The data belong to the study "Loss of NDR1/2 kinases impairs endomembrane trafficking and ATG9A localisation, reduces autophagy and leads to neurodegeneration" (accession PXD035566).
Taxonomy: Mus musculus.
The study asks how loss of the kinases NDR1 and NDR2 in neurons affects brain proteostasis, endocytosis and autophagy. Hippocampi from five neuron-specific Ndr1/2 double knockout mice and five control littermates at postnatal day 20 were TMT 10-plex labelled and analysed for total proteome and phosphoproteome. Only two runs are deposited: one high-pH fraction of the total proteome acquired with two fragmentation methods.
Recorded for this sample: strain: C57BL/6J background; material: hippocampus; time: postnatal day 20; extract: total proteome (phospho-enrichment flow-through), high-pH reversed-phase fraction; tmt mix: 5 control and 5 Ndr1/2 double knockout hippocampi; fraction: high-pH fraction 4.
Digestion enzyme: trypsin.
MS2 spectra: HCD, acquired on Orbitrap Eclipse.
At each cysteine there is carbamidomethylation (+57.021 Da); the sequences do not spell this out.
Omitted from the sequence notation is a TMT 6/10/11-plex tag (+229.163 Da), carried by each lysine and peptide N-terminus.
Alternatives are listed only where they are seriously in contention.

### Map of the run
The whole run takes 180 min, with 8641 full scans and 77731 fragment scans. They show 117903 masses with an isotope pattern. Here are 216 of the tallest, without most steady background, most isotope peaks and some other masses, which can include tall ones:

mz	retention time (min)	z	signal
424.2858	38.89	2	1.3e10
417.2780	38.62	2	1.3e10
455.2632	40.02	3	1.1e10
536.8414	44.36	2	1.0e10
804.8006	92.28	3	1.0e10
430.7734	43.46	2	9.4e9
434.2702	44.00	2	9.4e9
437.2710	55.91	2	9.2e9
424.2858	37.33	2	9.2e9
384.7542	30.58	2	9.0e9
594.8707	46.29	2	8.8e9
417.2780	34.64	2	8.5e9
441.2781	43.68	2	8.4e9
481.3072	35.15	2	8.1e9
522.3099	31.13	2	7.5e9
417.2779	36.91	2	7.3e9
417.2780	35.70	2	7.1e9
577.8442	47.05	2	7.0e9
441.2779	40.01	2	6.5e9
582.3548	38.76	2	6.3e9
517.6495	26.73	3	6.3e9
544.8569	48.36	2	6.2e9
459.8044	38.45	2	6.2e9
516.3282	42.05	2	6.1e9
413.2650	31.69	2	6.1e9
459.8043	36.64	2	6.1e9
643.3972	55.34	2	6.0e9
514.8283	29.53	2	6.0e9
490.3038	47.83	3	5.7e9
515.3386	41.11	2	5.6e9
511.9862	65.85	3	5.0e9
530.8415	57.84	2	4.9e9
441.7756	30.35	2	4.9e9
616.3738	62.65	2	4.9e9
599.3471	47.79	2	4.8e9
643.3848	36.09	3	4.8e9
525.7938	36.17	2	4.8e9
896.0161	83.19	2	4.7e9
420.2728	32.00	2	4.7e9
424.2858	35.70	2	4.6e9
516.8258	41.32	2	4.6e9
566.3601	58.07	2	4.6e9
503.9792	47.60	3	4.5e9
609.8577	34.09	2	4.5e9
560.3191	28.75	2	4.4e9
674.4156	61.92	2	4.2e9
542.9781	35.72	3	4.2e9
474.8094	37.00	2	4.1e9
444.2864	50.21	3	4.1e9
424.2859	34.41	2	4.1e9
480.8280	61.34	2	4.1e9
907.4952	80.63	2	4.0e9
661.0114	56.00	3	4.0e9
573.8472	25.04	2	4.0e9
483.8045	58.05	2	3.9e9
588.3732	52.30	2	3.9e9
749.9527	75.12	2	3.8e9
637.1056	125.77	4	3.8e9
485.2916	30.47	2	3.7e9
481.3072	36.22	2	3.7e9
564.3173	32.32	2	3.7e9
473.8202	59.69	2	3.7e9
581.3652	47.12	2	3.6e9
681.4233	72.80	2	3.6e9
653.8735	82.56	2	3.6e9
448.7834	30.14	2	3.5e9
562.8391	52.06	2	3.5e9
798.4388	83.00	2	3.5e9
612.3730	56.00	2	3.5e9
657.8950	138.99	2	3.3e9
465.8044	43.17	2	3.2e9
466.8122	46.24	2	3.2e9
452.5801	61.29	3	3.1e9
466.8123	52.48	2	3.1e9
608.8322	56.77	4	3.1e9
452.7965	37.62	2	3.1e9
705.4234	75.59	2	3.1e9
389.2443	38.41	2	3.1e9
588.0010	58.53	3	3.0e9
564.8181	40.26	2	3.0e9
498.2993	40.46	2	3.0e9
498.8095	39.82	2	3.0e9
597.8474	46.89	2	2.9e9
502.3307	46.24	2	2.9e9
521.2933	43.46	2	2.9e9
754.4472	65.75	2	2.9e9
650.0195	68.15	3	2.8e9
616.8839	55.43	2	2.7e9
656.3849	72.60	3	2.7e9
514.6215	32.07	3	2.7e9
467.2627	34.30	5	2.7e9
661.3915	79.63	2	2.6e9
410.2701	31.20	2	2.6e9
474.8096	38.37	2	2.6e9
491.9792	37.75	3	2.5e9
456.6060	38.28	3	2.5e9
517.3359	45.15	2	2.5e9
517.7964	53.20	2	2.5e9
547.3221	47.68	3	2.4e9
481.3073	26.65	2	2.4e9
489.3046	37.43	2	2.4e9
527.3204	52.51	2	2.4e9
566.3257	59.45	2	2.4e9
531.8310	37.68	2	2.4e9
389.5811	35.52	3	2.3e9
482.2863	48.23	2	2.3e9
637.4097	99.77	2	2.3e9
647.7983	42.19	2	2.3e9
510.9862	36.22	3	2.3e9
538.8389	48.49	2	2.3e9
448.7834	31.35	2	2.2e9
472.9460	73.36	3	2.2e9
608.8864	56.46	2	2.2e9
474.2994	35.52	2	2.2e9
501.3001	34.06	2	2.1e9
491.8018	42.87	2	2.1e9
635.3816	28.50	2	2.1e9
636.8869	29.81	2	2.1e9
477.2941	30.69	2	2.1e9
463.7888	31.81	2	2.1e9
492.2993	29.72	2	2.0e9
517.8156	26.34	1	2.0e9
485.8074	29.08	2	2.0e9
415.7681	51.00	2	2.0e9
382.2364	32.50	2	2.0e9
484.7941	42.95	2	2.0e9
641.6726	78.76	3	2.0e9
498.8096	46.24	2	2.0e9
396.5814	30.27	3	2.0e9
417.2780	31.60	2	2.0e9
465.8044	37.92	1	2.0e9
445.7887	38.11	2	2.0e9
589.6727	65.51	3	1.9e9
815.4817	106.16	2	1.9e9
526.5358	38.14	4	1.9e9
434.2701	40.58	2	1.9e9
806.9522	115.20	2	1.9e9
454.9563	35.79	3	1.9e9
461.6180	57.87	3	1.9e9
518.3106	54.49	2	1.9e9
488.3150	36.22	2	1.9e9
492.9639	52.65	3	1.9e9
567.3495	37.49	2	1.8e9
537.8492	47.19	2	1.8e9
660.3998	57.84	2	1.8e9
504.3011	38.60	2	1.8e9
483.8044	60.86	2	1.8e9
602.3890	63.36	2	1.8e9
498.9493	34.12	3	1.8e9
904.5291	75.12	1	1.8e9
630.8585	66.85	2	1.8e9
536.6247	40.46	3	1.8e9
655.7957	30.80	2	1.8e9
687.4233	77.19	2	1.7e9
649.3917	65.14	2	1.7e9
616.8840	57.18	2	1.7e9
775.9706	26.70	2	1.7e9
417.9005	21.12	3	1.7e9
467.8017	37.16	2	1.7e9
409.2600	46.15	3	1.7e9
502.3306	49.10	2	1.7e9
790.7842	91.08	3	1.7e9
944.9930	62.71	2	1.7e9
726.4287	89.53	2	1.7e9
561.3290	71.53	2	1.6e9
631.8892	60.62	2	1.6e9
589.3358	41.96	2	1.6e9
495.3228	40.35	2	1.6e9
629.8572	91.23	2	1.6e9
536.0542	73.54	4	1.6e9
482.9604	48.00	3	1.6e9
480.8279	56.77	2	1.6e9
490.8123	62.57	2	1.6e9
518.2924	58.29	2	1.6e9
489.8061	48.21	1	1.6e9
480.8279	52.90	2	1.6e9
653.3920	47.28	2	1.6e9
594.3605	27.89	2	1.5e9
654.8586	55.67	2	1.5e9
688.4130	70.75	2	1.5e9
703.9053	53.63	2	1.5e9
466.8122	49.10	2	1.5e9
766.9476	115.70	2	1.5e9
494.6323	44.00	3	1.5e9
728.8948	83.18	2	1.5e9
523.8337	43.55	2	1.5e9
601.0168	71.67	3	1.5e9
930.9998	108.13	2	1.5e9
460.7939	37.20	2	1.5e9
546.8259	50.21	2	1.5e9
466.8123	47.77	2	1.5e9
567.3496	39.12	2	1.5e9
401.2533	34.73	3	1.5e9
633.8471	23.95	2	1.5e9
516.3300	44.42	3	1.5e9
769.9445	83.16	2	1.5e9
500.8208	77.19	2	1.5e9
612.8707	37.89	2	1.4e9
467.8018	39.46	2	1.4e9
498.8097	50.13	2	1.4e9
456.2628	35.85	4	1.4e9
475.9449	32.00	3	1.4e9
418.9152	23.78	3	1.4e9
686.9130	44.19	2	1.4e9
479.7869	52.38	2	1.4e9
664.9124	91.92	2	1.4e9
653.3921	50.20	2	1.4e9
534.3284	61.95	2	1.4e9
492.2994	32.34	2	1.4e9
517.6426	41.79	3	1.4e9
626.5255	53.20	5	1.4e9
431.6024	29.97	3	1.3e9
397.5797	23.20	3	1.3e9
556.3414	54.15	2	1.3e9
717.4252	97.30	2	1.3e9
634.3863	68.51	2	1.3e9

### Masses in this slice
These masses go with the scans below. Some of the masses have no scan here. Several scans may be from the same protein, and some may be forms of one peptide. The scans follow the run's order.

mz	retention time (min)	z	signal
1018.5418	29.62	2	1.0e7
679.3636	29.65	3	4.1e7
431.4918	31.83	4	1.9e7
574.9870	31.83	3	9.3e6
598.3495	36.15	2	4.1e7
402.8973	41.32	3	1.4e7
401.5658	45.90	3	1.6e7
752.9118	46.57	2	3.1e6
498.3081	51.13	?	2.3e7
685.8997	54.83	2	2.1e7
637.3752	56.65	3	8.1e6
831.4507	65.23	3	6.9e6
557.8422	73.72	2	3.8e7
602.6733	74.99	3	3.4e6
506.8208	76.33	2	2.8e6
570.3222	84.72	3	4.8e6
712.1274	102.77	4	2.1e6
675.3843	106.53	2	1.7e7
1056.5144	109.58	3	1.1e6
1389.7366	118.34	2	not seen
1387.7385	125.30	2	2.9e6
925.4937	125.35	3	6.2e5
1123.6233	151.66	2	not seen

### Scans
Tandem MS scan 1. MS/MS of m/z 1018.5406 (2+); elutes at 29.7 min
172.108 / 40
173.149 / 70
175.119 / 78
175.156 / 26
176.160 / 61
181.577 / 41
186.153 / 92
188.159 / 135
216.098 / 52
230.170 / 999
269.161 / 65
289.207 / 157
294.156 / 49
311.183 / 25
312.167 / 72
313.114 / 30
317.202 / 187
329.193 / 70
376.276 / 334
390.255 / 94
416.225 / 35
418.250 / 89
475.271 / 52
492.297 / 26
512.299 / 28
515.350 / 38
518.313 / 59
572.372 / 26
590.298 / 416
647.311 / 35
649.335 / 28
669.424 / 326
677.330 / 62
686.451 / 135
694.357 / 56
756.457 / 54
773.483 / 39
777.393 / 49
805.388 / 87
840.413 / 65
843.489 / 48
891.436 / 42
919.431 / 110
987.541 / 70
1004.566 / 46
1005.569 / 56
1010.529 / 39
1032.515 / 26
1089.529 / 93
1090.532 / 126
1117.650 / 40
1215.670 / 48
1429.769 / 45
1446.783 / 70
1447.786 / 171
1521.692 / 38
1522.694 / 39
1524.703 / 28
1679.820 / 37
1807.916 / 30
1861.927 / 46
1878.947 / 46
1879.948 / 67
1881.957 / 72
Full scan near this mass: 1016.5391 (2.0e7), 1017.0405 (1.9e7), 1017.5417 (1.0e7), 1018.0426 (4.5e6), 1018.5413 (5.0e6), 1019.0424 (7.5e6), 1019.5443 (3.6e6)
Hits:
1. STGDSQNLGSSSPGRK	0.99
Annotated peaks: 230.170 is whole tag; 590.298 is b4; 376.276 is y1; 669.424 is y4-NH3; 317.202 is b1; 289.207 is a1; 686.451 is y4; 1090.532 is b9+i; 919.431 is b7; 390.255 is a2; 1089.529 is b9; 418.250 is b2; 805.388 is b6; 1446.783 is y12; 987.541 is y8-NH3; 677.330 is b5; 1005.569 is y8+i; 756.457 is y5-NH3; 216.098 is SQ internal; 475.271 is b3; 777.393 is a6; 843.489 is y6-NH3; 1004.566 is y8; 1429.769 is y12-NH3; 891.436 is a7; 1117.650 is y9; 773.483 is y5; 515.350 is y2-NH3; 649.335 is a5; 1032.515 is b8; 572.372 is y3-NH3; 311.183 is PGR internal

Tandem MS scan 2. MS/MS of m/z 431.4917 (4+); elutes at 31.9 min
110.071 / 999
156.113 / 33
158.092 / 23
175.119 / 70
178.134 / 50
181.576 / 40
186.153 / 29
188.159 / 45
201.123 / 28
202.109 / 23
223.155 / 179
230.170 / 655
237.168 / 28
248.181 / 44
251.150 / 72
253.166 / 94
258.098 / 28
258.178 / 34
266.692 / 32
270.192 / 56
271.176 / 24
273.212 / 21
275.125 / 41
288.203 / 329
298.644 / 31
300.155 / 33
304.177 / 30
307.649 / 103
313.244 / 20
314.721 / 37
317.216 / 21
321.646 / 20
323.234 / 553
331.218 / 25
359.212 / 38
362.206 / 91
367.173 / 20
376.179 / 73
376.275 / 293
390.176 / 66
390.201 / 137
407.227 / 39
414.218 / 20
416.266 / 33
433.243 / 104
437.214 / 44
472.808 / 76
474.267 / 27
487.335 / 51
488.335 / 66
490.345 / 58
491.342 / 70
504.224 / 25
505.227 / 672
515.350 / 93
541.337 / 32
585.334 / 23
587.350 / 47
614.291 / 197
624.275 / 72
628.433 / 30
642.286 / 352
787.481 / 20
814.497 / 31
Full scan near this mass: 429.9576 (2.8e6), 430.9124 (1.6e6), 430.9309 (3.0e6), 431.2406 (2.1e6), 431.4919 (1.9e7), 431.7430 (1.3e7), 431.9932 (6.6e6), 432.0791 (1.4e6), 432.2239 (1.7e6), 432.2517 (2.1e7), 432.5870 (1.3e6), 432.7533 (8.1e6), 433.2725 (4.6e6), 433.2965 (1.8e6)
Hits:
1. CDHHIADLRK	0.99
Annotated peaks: 110.071 is H immonium; 505.227 is b2; 230.170 is whole tag; 323.234 is y3^2; 642.286 is b3; 376.275 is y1; 614.291 is a3; 223.155 is HI-CO internal; 390.201 is b1; 515.350 is y2-NH3; 362.206 is a1; 472.808 is y6^2; 624.275 is b3-H2O; 251.150 is HI internal; 390.176 is b4^2; 270.192 is LR internal; 437.214 is HIAD internal; 275.125 is HH internal; 314.721 is y3-NH3^2; 258.178 is y2-NH3^2; 300.155 is IAD internal; 416.266 is y5^2; 541.337 is y7^2; 266.692 is y2^2; 814.497 is y5-NH3; 628.433 is y3-NH3; 321.646 is b3^2

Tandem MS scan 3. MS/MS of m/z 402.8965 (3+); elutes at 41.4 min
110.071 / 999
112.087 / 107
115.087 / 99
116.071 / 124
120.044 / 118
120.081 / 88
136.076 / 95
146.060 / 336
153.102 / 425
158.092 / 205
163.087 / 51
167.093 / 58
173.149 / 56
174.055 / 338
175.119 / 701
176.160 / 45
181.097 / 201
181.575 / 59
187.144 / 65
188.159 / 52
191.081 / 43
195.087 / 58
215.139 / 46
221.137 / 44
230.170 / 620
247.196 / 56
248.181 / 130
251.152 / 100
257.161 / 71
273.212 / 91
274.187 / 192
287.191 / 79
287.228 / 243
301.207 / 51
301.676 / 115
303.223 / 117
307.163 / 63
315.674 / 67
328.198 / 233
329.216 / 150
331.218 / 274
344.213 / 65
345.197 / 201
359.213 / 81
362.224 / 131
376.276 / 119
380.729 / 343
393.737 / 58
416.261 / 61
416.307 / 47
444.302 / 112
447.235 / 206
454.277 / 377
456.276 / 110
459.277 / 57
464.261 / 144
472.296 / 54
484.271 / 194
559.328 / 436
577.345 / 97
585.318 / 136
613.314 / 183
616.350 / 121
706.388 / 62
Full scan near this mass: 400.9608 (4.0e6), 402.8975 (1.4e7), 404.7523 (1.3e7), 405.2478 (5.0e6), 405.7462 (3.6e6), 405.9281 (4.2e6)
Hits:
1. DRELW(kyn)VR	0.90
Annotated peaks: 175.119 is y1; 230.170 is whole tag; 447.235 is y3-NH3; 158.092 is y1-NH3; 345.197 is b1; 484.271 is b2-NH3; 274.187 is y2; 613.314 is b3-NH3; 464.261 is y3; 112.087 is R-NH3 immonium; 251.152 is b2^2; 577.345 is y4; 257.161 is y2-NH3; 315.674 is b3^2; 307.163 is b3-NH3^2; 706.388 is y5

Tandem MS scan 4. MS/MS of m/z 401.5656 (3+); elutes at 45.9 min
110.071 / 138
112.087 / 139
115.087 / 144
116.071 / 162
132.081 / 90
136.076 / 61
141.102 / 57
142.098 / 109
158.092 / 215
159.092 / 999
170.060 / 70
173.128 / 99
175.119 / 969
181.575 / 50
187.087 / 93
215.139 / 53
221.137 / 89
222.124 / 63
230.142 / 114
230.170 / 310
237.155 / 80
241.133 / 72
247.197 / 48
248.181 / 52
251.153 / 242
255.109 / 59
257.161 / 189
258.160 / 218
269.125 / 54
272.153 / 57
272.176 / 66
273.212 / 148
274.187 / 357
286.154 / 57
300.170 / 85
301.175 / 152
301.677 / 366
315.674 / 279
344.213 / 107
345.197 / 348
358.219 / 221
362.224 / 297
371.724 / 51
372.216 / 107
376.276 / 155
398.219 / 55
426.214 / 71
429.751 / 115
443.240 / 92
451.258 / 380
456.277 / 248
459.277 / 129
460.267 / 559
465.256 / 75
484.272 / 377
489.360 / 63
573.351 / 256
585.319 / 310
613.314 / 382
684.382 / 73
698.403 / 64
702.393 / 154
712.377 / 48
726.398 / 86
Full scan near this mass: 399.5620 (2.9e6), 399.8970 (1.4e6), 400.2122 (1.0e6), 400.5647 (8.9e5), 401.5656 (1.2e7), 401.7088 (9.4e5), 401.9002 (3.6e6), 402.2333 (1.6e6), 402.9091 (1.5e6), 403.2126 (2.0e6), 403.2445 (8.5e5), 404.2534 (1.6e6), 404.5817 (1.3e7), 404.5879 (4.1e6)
Relative to scan 3, this peptide measures about 3.99 Da lighter. Recurring here: scan 3's b1, b2^2, b3^2, y1 and y2. Shifted by that mass: scan 3's y3 to 460.267, y4 to 573.351, y5 to 702.393.
Hits:
1. DRELWVR	0.99
Annotated peaks: 159.092 is W immonium; 175.119 is y1; 460.267 is y3; 613.314 is b3-NH3; 484.272 is b2-NH3; 274.187 is y2; 345.197 is b1; 585.319 is RELW internal; 230.170 is whole tag; 315.674 is b3^2; 573.351 is y4; 251.153 is b2^2; 158.092 is y1-NH3; 257.161 is y2-NH3; 702.393 is y5; 112.087 is R-NH3 immonium; 429.751 is y6^2; 372.216 is b4^2; 443.240 is y3-NH3; 726.398 is b4-NH3; 300.170 is LW internal; 465.256 is b5^2; 684.382 is y5-H2O; 272.176 is LW-CO internal; 222.124 is y3-NH3^2; 286.154 is RE internal

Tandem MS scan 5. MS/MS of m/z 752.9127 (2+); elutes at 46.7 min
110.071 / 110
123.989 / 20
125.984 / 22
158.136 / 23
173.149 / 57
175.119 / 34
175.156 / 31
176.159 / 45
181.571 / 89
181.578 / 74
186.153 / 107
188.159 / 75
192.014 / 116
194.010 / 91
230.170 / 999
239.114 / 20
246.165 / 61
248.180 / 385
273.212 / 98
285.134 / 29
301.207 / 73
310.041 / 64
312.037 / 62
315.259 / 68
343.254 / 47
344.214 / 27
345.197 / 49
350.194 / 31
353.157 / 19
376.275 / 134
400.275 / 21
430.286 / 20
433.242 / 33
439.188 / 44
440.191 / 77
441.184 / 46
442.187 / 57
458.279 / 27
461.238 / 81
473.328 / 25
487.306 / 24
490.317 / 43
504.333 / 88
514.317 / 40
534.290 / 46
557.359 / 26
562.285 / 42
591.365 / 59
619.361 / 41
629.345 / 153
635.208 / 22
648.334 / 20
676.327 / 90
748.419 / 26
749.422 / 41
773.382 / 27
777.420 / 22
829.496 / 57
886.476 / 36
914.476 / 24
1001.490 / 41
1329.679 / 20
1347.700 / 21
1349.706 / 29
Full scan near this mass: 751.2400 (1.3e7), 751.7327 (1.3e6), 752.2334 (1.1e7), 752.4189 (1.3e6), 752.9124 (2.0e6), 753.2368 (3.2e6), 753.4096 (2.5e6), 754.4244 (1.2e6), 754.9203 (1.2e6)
Hits:
1. ACTNPIDQK	0.99
Annotated peaks: 230.170 is whole tag; 376.275 is y1; 273.212 is a1; 676.327 is b4; 504.333 is y2; 461.238 is b2; 301.207 is b1; 829.496 is y5; 534.290 is a3; 562.285 is b3; 619.361 is y3; 1001.490 is b7; 433.242 is a2; 773.382 is b5; 487.306 is y2-NH3; 648.334 is a4

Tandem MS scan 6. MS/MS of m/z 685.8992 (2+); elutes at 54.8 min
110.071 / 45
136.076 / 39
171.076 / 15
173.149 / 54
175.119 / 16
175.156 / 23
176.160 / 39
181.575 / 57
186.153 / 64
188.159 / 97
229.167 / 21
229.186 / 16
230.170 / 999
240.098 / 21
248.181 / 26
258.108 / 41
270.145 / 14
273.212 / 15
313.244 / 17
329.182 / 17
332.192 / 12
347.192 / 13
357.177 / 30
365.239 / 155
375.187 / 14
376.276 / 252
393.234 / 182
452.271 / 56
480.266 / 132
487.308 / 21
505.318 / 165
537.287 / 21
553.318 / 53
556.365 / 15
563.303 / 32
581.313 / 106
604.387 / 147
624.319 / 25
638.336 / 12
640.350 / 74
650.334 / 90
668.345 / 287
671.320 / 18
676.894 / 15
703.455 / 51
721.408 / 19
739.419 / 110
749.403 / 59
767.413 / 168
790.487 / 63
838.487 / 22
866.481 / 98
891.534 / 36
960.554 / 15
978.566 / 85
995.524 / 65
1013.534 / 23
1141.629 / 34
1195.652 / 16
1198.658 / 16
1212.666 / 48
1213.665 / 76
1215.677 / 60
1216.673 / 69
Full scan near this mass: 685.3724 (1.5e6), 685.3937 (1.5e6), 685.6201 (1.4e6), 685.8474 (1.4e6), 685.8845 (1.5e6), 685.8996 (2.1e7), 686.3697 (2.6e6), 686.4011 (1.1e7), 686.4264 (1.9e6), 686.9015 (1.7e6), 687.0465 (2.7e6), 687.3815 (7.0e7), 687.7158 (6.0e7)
Hits:
1. YSTSVVEK	0.99
Annotated peaks: 230.170 is whole tag; 668.345 is b4; 376.276 is y1; 393.234 is b1; 767.413 is b5; 505.318 is y2; 365.239 is a1; 604.387 is y3; 480.266 is b2; 739.419 is a5; 581.313 is b3; 866.481 is b6; 650.334 is b4-H2O; 978.566 is y7; 640.350 is a4; 995.524 is b7; 790.487 is y5; 749.403 is b5-H2O; 452.271 is a2; 553.318 is a3; 703.455 is y4; 136.076 is Y immonium; 891.534 is y6; 563.303 is b3-H2O; 838.487 is a6; 487.308 is y2-H2O; 960.554 is y7-H2O; 676.894 is prec-H2O^2; 375.187 is STSV internal

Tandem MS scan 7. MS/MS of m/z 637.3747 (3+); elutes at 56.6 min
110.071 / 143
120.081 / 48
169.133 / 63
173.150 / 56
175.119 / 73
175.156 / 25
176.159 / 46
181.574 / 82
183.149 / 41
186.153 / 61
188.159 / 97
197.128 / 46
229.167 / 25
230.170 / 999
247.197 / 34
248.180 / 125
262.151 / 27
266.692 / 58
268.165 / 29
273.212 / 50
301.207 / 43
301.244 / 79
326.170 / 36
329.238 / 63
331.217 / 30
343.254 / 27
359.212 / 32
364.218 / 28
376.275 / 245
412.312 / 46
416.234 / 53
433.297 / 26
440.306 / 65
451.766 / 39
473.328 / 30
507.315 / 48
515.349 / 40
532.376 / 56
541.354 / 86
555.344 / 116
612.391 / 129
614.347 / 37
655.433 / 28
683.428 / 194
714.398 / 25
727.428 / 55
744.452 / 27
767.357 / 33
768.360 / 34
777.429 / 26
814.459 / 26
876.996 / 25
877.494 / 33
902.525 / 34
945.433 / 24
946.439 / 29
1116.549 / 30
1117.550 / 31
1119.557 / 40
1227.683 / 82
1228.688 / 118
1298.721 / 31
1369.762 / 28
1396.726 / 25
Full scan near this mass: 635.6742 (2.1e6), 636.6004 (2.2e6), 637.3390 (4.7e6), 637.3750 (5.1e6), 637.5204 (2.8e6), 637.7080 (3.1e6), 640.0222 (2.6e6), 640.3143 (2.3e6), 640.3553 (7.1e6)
Hits:
1. PLTAAPVEASPDRK	0.99
Annotated peaks: 230.170 is whole tag; 376.275 is y1; 683.428 is b5; 612.391 is b4; 1228.688 is y9+i; 541.354 is b3; 1227.683 is y9; 440.306 is b2; 266.692 is y2^2; 532.376 is y2; 727.428 is y4-NH3; 412.312 is a2; 515.349 is y2-NH3; 451.766 is y6^2; 614.347 is y9^2; 326.170 is PVE internal; 902.525 is y6; 1298.721 is y10; 268.165 is APV internal; 655.433 is a5; 364.218 is y4-NH3^2; 1369.762 is y11; 744.452 is y4; 814.459 is y5-NH3

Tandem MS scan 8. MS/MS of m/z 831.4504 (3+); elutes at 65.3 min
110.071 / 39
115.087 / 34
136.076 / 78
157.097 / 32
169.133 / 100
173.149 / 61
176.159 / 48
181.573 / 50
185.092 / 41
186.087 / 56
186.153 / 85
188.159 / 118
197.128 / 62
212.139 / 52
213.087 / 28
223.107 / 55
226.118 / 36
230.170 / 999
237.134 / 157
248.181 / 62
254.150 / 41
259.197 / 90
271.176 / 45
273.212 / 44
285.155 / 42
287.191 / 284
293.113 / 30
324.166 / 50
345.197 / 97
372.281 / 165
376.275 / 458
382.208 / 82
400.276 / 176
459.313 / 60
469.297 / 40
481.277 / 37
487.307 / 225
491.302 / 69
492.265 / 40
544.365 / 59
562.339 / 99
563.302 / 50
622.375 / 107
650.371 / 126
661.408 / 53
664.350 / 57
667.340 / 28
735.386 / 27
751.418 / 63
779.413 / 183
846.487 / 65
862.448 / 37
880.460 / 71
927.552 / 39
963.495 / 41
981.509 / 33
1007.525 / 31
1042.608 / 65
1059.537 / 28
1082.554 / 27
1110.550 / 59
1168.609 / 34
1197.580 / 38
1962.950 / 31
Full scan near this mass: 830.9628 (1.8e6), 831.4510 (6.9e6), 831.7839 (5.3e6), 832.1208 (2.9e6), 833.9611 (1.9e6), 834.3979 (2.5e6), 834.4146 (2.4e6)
Hits: no peptide assigned

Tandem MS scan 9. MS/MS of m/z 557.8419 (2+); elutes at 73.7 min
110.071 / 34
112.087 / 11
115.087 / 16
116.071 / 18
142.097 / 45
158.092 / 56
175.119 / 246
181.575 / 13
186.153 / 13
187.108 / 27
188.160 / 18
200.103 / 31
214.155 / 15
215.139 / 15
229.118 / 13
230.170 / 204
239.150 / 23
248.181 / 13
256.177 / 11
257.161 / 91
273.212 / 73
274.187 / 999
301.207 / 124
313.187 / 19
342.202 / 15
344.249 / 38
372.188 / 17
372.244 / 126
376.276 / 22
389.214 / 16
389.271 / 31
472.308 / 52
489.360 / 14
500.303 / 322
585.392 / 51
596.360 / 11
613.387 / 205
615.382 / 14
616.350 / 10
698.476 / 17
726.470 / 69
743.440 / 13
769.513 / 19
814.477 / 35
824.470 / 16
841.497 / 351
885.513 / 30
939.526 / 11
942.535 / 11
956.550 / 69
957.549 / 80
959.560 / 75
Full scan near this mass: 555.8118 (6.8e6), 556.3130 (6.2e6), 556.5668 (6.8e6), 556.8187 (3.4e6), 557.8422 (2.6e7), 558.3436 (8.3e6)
Hits:
1. AAQLLDVR	0.99
Annotated peaks: 274.187 is y2; 841.497 is b6; 500.303 is b3; 175.119 is y1; 613.387 is b4; 230.170 is whole tag; 372.244 is b2; 301.207 is b1; 257.161 is y2-NH3; 273.212 is a1; 726.470 is b5; 158.092 is y1-NH3; 472.308 is a3; 585.392 is a4; 344.249 is a2; 814.477 is y7; 200.103 is AQ internal; 313.187 is AQL internal; 698.476 is a5; 372.188 is y3-NH3; 824.470 is b6-NH3; 389.214 is y3; 342.202 is LLD internal; 615.382 is y5; 743.440 is y6; 229.118 is LD internal; 112.087 is R-NH3 immonium; 596.360 is b4-NH3; 256.177 is y2-H2O

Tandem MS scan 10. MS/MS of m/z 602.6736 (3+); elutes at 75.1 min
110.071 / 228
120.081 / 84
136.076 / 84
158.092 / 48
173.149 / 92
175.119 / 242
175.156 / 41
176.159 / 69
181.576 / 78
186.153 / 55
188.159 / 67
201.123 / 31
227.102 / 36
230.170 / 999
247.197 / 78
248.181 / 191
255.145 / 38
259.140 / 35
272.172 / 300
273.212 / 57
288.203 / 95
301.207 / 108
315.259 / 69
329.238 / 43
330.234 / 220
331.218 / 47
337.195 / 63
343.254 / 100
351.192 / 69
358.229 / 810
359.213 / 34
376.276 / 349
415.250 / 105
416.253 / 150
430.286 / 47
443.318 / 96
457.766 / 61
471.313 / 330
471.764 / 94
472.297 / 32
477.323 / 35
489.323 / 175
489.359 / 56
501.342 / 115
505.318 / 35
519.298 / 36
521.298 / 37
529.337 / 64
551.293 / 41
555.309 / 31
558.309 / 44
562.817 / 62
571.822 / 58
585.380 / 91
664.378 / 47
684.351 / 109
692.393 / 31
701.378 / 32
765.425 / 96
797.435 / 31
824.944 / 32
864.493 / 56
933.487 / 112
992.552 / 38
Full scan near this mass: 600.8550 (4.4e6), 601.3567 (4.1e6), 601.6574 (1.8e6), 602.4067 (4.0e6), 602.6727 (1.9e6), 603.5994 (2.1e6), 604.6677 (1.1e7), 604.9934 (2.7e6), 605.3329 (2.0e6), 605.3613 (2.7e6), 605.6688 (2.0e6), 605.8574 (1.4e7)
Hits:
1. ERGEIQVTIQFTR	0.99
Annotated peaks: 230.170 is whole tag; 175.119 is y1; 684.351 is b4-NH3; 765.425 is y6; 471.764 is b6^2; 120.081 is F immonium; 351.192 is b4^2; 562.817 is b8-H2O^2; 571.822 is b8^2; 864.493 is y7; 158.092 is y1-NH3; 331.218 is a1; 664.378 is y5; 551.293 is y4; 992.552 is y8; 521.298 is b7^2; 259.140 is y2-NH3; 359.213 is b1; 701.378 is b4; 692.393 is b10^2; 797.435 is b5-NH3; 555.309 is b3-NH3

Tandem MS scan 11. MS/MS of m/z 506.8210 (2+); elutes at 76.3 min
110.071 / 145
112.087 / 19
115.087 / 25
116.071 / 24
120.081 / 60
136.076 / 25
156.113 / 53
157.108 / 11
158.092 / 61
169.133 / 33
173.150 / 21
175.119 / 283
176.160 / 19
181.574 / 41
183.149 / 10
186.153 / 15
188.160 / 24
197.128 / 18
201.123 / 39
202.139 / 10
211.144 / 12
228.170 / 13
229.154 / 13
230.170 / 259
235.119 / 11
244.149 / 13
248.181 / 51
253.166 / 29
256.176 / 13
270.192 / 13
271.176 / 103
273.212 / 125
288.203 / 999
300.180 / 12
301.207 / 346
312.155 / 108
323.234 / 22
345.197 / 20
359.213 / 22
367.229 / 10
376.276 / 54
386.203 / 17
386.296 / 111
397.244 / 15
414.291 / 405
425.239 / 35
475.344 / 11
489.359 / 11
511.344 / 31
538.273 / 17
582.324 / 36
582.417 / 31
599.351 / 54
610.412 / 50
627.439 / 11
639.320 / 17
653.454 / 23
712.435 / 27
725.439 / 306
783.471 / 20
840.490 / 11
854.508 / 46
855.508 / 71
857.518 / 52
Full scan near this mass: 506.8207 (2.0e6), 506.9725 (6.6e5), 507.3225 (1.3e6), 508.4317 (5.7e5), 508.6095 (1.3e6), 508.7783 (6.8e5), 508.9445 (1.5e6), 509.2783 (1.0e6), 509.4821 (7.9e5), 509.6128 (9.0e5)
Hits:
1. AIPVDLR	0.80
2. ALPVDLR	0.15
I/L variants: identical fragment masses.
Annotated peaks, taking the likeliest candidate: 288.203 is y2; 414.291 is b2; 301.207 is b1; 725.439 is b5; 175.119 is y1; 230.170 is whole tag; 273.212 is a1; 386.296 is a2; 312.155 is PVD internal; 271.176 is y2-NH3; 158.092 is y1-NH3; 599.351 is y5; 610.412 is b4; 582.324 is y5-NH3; 425.239 is IPVD internal; 169.133 is PV-CO internal; 511.344 is b3; 582.417 is a4; 712.435 is y6; 112.087 is R-NH3 immonium; 197.128 is PV internal; 386.203 is y3-NH3; 270.192 is y2-H2O; 300.180 is y5^2; 211.144 is IP internal; 157.108 is y1-H2O; 183.149 is IP-CO internal

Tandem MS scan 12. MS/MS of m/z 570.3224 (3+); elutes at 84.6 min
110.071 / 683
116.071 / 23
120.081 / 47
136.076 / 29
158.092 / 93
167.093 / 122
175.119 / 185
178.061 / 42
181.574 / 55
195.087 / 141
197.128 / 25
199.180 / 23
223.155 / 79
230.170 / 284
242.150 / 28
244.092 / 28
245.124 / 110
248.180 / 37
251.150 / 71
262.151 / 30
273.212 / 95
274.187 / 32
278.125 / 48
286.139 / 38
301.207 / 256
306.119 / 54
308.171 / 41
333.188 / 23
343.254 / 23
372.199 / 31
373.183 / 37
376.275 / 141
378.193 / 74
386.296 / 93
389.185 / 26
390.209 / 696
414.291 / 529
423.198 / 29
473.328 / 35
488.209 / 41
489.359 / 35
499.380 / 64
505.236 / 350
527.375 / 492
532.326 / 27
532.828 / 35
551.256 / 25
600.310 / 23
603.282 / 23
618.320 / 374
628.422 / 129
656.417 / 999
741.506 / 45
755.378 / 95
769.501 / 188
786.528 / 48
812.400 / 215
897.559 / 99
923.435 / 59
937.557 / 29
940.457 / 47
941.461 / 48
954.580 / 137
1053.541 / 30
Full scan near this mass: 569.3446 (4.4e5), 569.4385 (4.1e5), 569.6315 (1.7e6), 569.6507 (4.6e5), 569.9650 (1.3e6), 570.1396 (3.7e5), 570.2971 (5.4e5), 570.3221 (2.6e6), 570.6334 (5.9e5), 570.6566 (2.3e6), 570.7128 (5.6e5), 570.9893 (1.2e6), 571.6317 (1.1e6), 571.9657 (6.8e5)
Hits:
1. ALLELQGHLDGASR	0.99
Annotated peaks: 656.417 is b4; 390.209 is y4; 110.071 is H immonium; 414.291 is b2; 527.375 is b3; 618.320 is y6; 505.236 is y5; 230.170 is whole tag; 301.207 is b1; 812.400 is y8; 769.501 is b5; 175.119 is y1; 195.087 is GH internal; 954.580 is b7; 628.422 is a4; 167.093 is GH-CO internal; 245.124 is y2-NH3; 897.559 is b6; 755.378 is y7; 273.212 is a1; 386.296 is a2; 158.092 is y1-NH3; 223.155 is HL-CO internal; 378.193 is y7^2; 251.150 is HL internal; 499.380 is a3; 923.435 is y9-NH3; 941.461 is y9+i; 940.457 is y9; 741.506 is a5; 488.209 is y5-NH3; 308.171 is GHL internal; 286.139 is LDG internal; 373.183 is y4-NH3; 372.199 is y4-H2O; 262.151 is y2; 1053.541 is y10; 423.198 is GHLD internal; 937.557 is b7-NH3; 244.092 is DGA internal; 242.150 is LQ internal; 333.188 is y3; 600.310 is y6-H2O

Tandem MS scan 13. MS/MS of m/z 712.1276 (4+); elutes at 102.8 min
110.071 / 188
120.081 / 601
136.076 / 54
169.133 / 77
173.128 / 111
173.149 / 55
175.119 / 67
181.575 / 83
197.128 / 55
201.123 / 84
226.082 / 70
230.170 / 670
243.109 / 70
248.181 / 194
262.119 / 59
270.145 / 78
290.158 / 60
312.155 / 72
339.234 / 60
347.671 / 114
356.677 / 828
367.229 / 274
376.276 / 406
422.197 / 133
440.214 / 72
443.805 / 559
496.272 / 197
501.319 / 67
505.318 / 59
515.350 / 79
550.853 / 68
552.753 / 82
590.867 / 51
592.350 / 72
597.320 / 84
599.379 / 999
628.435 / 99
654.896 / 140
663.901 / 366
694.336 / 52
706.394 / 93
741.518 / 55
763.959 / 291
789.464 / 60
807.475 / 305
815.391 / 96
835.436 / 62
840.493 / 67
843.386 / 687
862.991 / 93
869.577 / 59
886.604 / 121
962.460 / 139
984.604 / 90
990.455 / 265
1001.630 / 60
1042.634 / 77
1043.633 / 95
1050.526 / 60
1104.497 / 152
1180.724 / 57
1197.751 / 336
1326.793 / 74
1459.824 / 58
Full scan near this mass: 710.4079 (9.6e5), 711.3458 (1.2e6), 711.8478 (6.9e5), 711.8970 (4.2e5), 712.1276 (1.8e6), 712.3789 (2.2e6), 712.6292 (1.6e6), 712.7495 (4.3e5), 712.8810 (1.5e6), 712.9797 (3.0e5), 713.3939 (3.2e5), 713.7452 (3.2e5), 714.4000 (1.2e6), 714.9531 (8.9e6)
Hits:
1. HETDMFNQSTVEPVDQLLRK	0.99
Annotated peaks: 599.379 is y8^2; 356.677 is b4^2; 843.386 is b5; 230.170 is whole tag; 120.081 is F immonium; 443.805 is y5^2; 376.276 is y1; 663.901 is y9^2; 1197.751 is y8; 807.475 is y12^2; 763.959 is y11^2; 367.229 is b1; 990.455 is b6; 496.272 is b2; 110.071 is H immonium; 1104.497 is b7; 654.896 is y9-H2O^2; 962.460 is a6; 422.197 is b5^2; 886.604 is y5; 347.671 is b4-H2O^2; 173.128 is TV-CO internal; 628.435 is y3-NH3; 815.391 is a5; 862.991 is y13-NH3^2; 984.604 is y6-NH3; 597.320 is b3; 201.123 is TV internal; 552.753 is b7^2; 515.350 is y2-NH3; 169.133 is PV-CO internal; 1326.793 is y9; 312.155 is PVD internal; 440.214 is PVDQ internal; 243.109 is NQ internal; 550.853 is y7^2; 501.319 is y6^2; 290.158 is b3-H2O^2; 1001.630 is y6; 339.234 is a1; 869.577 is y5-NH3; 262.119 is FN internal; 1180.724 is y8-NH3; 741.518 is y4-NH3; 197.128 is PV internal; 694.336 is b4-H2O; 590.867 is y8-NH3^2

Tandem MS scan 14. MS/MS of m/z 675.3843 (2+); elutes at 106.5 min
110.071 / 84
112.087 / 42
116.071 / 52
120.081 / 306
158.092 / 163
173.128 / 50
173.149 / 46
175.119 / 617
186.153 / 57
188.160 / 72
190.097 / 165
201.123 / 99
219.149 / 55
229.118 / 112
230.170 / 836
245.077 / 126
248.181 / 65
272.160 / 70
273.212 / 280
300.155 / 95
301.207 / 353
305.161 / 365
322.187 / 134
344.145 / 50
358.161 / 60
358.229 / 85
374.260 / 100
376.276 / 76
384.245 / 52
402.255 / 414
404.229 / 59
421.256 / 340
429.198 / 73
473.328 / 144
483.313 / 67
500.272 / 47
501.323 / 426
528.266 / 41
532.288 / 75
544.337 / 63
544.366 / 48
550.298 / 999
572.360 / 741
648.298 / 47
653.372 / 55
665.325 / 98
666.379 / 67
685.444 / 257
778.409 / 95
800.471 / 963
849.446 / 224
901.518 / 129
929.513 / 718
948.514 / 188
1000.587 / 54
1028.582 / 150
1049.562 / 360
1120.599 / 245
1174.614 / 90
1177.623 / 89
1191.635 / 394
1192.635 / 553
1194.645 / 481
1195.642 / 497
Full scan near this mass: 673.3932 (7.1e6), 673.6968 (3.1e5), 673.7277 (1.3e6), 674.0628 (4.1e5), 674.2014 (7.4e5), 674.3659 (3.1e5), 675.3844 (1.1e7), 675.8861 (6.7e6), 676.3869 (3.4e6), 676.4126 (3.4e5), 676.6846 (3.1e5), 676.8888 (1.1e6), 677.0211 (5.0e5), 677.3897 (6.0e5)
Hits:
1. ATVALDEVFR	0.99
Annotated peaks: 550.298 is y4; 800.471 is b6; 230.170 is whole tag; 572.360 is b4; 929.513 is b7; 175.119 is y1; 501.323 is b3; 402.255 is b2; 305.161 is y2-NH3; 1049.562 is y9; 301.207 is b1; 421.256 is y3; 120.081 is F immonium; 273.212 is a1; 685.444 is b5; 849.446 is y7; 948.514 is y8; 158.092 is y1-NH3; 1028.582 is b8; 473.328 is a3; 322.187 is y2; 901.518 is a7; 245.077 is DE internal; 229.118 is LD internal; 374.260 is a2; 201.123 is TV internal; 665.325 is y5; 778.409 is y6; 300.155 is ALD internal; 532.288 is y4-H2O; 429.198 is ALDE internal; 272.160 is TVA internal; 666.379 is prec-H2O^2; 483.313 is b3-H2O; 358.161 is LDE internal; 404.229 is y3-NH3; 1000.587 is a8; 384.245 is b2-H2O; 173.128 is TV-CO internal; 344.145 is DEV internal; 544.366 is a4; 648.298 is y5-NH3; 112.087 is R-NH3 immonium

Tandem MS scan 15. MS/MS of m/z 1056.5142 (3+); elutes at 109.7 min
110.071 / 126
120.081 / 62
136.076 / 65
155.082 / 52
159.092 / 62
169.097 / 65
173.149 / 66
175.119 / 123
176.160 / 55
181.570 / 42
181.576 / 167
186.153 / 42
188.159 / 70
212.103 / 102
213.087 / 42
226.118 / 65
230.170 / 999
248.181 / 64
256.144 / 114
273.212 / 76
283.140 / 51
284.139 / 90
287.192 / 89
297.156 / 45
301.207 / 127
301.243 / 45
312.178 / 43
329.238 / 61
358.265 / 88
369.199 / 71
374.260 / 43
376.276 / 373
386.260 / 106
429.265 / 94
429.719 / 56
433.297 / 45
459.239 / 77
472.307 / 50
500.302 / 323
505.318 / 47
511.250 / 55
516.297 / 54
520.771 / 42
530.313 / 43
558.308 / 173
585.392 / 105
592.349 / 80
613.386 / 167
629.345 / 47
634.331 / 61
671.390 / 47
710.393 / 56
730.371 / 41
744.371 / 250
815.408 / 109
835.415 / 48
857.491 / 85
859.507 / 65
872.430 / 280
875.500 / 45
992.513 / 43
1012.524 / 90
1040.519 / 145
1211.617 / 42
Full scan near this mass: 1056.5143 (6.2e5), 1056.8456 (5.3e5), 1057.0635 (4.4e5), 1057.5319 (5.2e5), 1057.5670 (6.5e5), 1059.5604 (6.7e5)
Hits:
1. AQEADAGPAPW(ox)ASGPNAACELVLTTMHR as its M+1 isotope	0.45
2. AQEADAGPAPWASGPNAACELVLTTM(ox)HR as its M+1 isotope	0.40
The doubt is over which residue is modified.
Annotated peaks, taking the likeliest candidate: 230.170 is whole tag; 872.430 is b7; 744.371 is b5; 558.308 is b3; 1040.519 is b9; 301.207 is b1; 110.071 is H immonium; 175.119 is y1; 815.408 is b6; 429.265 is b2; 1012.524 is a9; 273.212 is a1; 226.118 is AGP internal; 159.092 is W immonium; 283.140 is PNA internal; 835.415 is y15^2; 629.345 is b4; 297.156 is AGPA internal; 312.178 is y2; 530.313 is a3

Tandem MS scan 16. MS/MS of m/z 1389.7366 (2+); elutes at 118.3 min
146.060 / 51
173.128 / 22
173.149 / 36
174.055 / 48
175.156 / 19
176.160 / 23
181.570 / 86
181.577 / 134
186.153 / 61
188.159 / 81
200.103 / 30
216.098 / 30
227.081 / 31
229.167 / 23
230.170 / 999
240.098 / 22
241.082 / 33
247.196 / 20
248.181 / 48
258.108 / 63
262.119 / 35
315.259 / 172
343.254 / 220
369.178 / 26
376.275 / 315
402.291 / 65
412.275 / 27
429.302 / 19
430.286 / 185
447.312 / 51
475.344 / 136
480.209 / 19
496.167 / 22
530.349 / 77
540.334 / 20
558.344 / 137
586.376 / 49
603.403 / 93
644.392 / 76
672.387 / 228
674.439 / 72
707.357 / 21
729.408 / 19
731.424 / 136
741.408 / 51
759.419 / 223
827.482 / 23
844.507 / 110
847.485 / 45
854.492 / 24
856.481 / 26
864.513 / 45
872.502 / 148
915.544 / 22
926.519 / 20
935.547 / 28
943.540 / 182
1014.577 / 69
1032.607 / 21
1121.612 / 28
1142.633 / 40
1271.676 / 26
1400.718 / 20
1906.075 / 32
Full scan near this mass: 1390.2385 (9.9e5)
Hits:
1. LSQNSLAAQEEGSLGEAW(kyn)AQVK	0.90
Annotated peaks: 230.170 is whole tag; 376.275 is y1; 672.387 is b4; 759.419 is b5; 343.254 is b1; 430.286 is b2; 943.540 is b7; 315.259 is a1; 872.502 is b6; 558.344 is b3; 475.344 is y2; 731.424 is a5; 844.507 is a6; 603.403 is y3; 530.349 is a3; 644.392 is a4; 674.439 is y4; 1014.577 is b8; 402.291 is a2; 258.108 is QE internal; 741.408 is b5-H2O; 586.376 is y3-NH3; 864.513 is y5; 847.485 is y5-NH3; 1142.633 is b9; 262.119 is AW(kyn) internal; 216.098 is SQ internal; 200.103 is AQ internal; 1121.612 is y8; 935.547 is y6; 412.275 is b2-H2O; 1271.676 is b10; 854.492 is b6-H2O; 915.544 is a7; 240.098 is QE-H2O internal; 1400.718 is b11; 540.334 is b3-H2O; 926.519 is b7-NH3

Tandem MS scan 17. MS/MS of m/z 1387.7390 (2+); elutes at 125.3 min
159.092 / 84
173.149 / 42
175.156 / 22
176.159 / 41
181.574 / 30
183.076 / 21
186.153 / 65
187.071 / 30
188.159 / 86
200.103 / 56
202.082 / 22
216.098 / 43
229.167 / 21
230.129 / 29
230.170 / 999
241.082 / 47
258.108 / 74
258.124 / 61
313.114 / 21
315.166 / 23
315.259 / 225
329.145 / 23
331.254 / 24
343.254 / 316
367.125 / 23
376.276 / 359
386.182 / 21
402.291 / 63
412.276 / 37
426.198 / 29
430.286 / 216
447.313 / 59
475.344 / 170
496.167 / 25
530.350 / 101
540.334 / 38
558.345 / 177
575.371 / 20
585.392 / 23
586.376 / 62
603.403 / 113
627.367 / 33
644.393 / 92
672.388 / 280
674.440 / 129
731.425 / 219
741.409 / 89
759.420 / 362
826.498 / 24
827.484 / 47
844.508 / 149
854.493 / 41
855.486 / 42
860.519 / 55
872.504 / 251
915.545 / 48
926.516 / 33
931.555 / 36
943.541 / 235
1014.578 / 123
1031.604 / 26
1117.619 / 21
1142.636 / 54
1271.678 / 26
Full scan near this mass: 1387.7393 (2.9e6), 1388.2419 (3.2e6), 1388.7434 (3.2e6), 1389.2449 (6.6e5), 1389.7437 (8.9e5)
Relative to scan 16, the neutral mass is about 4.00 Da lighter. Recurring here: scan 16's b7, b8, b9, b10, y1, y2, y3 and y4. Moved by the same mass: scan 16's y5 to 860.519, y6 to 931.555, y8 to 1117.619.
Hits:
1. LSQNSLAAQEEGSLGEAWAQVK	0.99
Annotated peaks: 230.170 is whole tag; 759.420 is b5; 376.276 is y1; 343.254 is b1; 672.388 is b4; 872.504 is b6; 943.541 is b7; 315.259 is a1; 731.425 is a5; 430.286 is b2; 558.345 is b3; 475.344 is y2; 844.508 is a6; 674.440 is y4; 1014.578 is b8; 603.403 is y3; 530.350 is a3; 644.393 is a4; 741.409 is b5-H2O; 159.092 is W immonium; 258.108 is QE internal; 402.291 is a2; 586.376 is y3-NH3; 258.124 is AW internal; 200.103 is AQ internal; 860.519 is y5; 1142.636 is b9; 915.545 is a7; 216.098 is SQ internal; 854.493 is b6-H2O; 540.334 is b3-H2O; 412.276 is b2-H2O; 931.555 is y6; 926.516 is b7-NH3; 187.071 is EG internal; 230.129 is AW-CO internal; 1271.678 is b10; 315.166 is NSL internal; 585.392 is y3-H2O; 329.145 is AQE internal; 202.082 is NS internal; 386.182 is WAQ internal; 1117.619 is y8

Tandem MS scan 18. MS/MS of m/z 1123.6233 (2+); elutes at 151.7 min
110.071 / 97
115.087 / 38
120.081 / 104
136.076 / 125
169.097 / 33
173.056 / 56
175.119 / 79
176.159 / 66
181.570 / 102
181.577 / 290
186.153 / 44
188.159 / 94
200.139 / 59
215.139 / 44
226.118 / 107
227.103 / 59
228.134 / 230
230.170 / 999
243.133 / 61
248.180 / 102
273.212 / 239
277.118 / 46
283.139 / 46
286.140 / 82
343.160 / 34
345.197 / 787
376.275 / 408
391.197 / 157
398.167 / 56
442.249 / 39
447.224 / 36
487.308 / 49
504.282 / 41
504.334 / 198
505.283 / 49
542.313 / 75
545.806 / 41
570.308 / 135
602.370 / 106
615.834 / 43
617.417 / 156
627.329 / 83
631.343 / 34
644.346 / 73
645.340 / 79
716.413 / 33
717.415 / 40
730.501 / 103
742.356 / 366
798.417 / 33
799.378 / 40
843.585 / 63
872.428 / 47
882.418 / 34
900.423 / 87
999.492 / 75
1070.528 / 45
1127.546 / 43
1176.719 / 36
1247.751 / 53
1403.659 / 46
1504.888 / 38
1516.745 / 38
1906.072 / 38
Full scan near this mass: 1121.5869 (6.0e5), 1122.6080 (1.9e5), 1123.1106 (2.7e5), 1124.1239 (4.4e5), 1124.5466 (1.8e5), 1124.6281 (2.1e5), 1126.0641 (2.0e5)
Hits:
1. DPQGN(deam)GTVAGFELLLQK	0.99
Annotated peaks: 230.170 is whole tag; 345.197 is b1; 376.275 is y1; 742.356 is b5; 228.134 is VAG internal; 504.334 is y2; 617.417 is y3; 570.308 is b3; 226.118 is PQ internal; 120.081 is F immonium; 730.501 is y4; 900.423 is b7; 627.329 is b4; 999.492 is b8; 542.313 is a3; 843.585 is y5; 243.133 is EL internal; 173.056 is GN(deam) internal; 398.167 is PQGN(deam) internal; 1247.751 is y9; 487.308 is y2-NH3; 872.428 is a7; 277.118 is FE internal; 1403.659 is b12; 283.139 is PQG internal; 1070.528 is b9; 215.139 is EL-CO internal; 1127.546 is b10; 799.378 is b6; 442.249 is b2; 1516.745 is b13; 1504.888 is y12; 447.224 is GFEL internal; 1176.719 is y8; 882.418 is b7-H2O

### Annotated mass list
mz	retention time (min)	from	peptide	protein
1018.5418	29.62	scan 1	STGDSQNLGSSSPGRK	Gas7
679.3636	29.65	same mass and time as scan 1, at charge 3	STGDSQNLGSSSPGRK	Gas7
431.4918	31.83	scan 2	CDHHIADLRK	Gas7
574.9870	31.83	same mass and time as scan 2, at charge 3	CDHHIADLRK	Gas7
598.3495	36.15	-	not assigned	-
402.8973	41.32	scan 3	DRELW(kyn)VR	Gas7
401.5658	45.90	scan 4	DRELWVR	Gas7
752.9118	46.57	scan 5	ACTNPIDQK	Gtf3c5
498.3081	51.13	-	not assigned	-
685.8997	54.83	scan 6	YSTSVVEK	Rab11fip5
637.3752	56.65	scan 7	PLTAAPVEASPDRK	Rab11fip5
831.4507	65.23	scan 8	not assigned	-
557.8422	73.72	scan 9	AAQLLDVR	Homer3
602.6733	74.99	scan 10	ERGEIQVTIQFTR	Rab11fip5
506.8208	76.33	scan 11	AIPVDLR (I or L uncertain)	Gtf3c5 (or a close relative)
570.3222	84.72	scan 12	ALLELQGHLDGASR	Rab11fip5
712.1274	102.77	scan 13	HETDMFNQSTVEPVDQLLRK	Gas7
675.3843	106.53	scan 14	ATVALDEVFR	Rab11fip5
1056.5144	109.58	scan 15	AQEADAGPAPW(ox)ASGPNAACELVLTTMHR as its M+1 isotope (site uncertain)	Rab11fip5
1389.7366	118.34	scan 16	LSQNSLAAQEEGSLGEAW(kyn)AQVK	Gas7
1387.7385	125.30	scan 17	LSQNSLAAQEEGSLGEAWAQVK	Gas7
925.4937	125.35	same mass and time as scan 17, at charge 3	LSQNSLAAQEEGSLGEAWAQVK	Gas7
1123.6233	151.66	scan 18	DPQGN(deam)GTVAGFELLLQK	Gas7

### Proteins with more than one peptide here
- Scans 1, 2, 3, 4, 13, 16, 17 and 18: 6 peptides of Growth arrest-specific protein 7 (Gas7, Q60780). These scans cover residues 97-112, 155-171, 203-224, 263-272, 376-395 and 401-407 of its 421 residues.
- Scans 5 and 11: 2 peptides of General transcription factor 3C polypeptide 5 (Gtf3c5, Q8R2T8). These scans cover residues 13-19 and 241-249 of its 520 residues. 1 of the peptides could also come from a close relative.
- Scans 6, 7, 10, 12, 14 and 15: 6 peptides of Rab11 family-interacting protein 5 (Rab11fip5, Q8R361). These scans cover residues 55-62, 88-115, 127-136, 158-170, 320-333 and 521-534 of its 645 residues.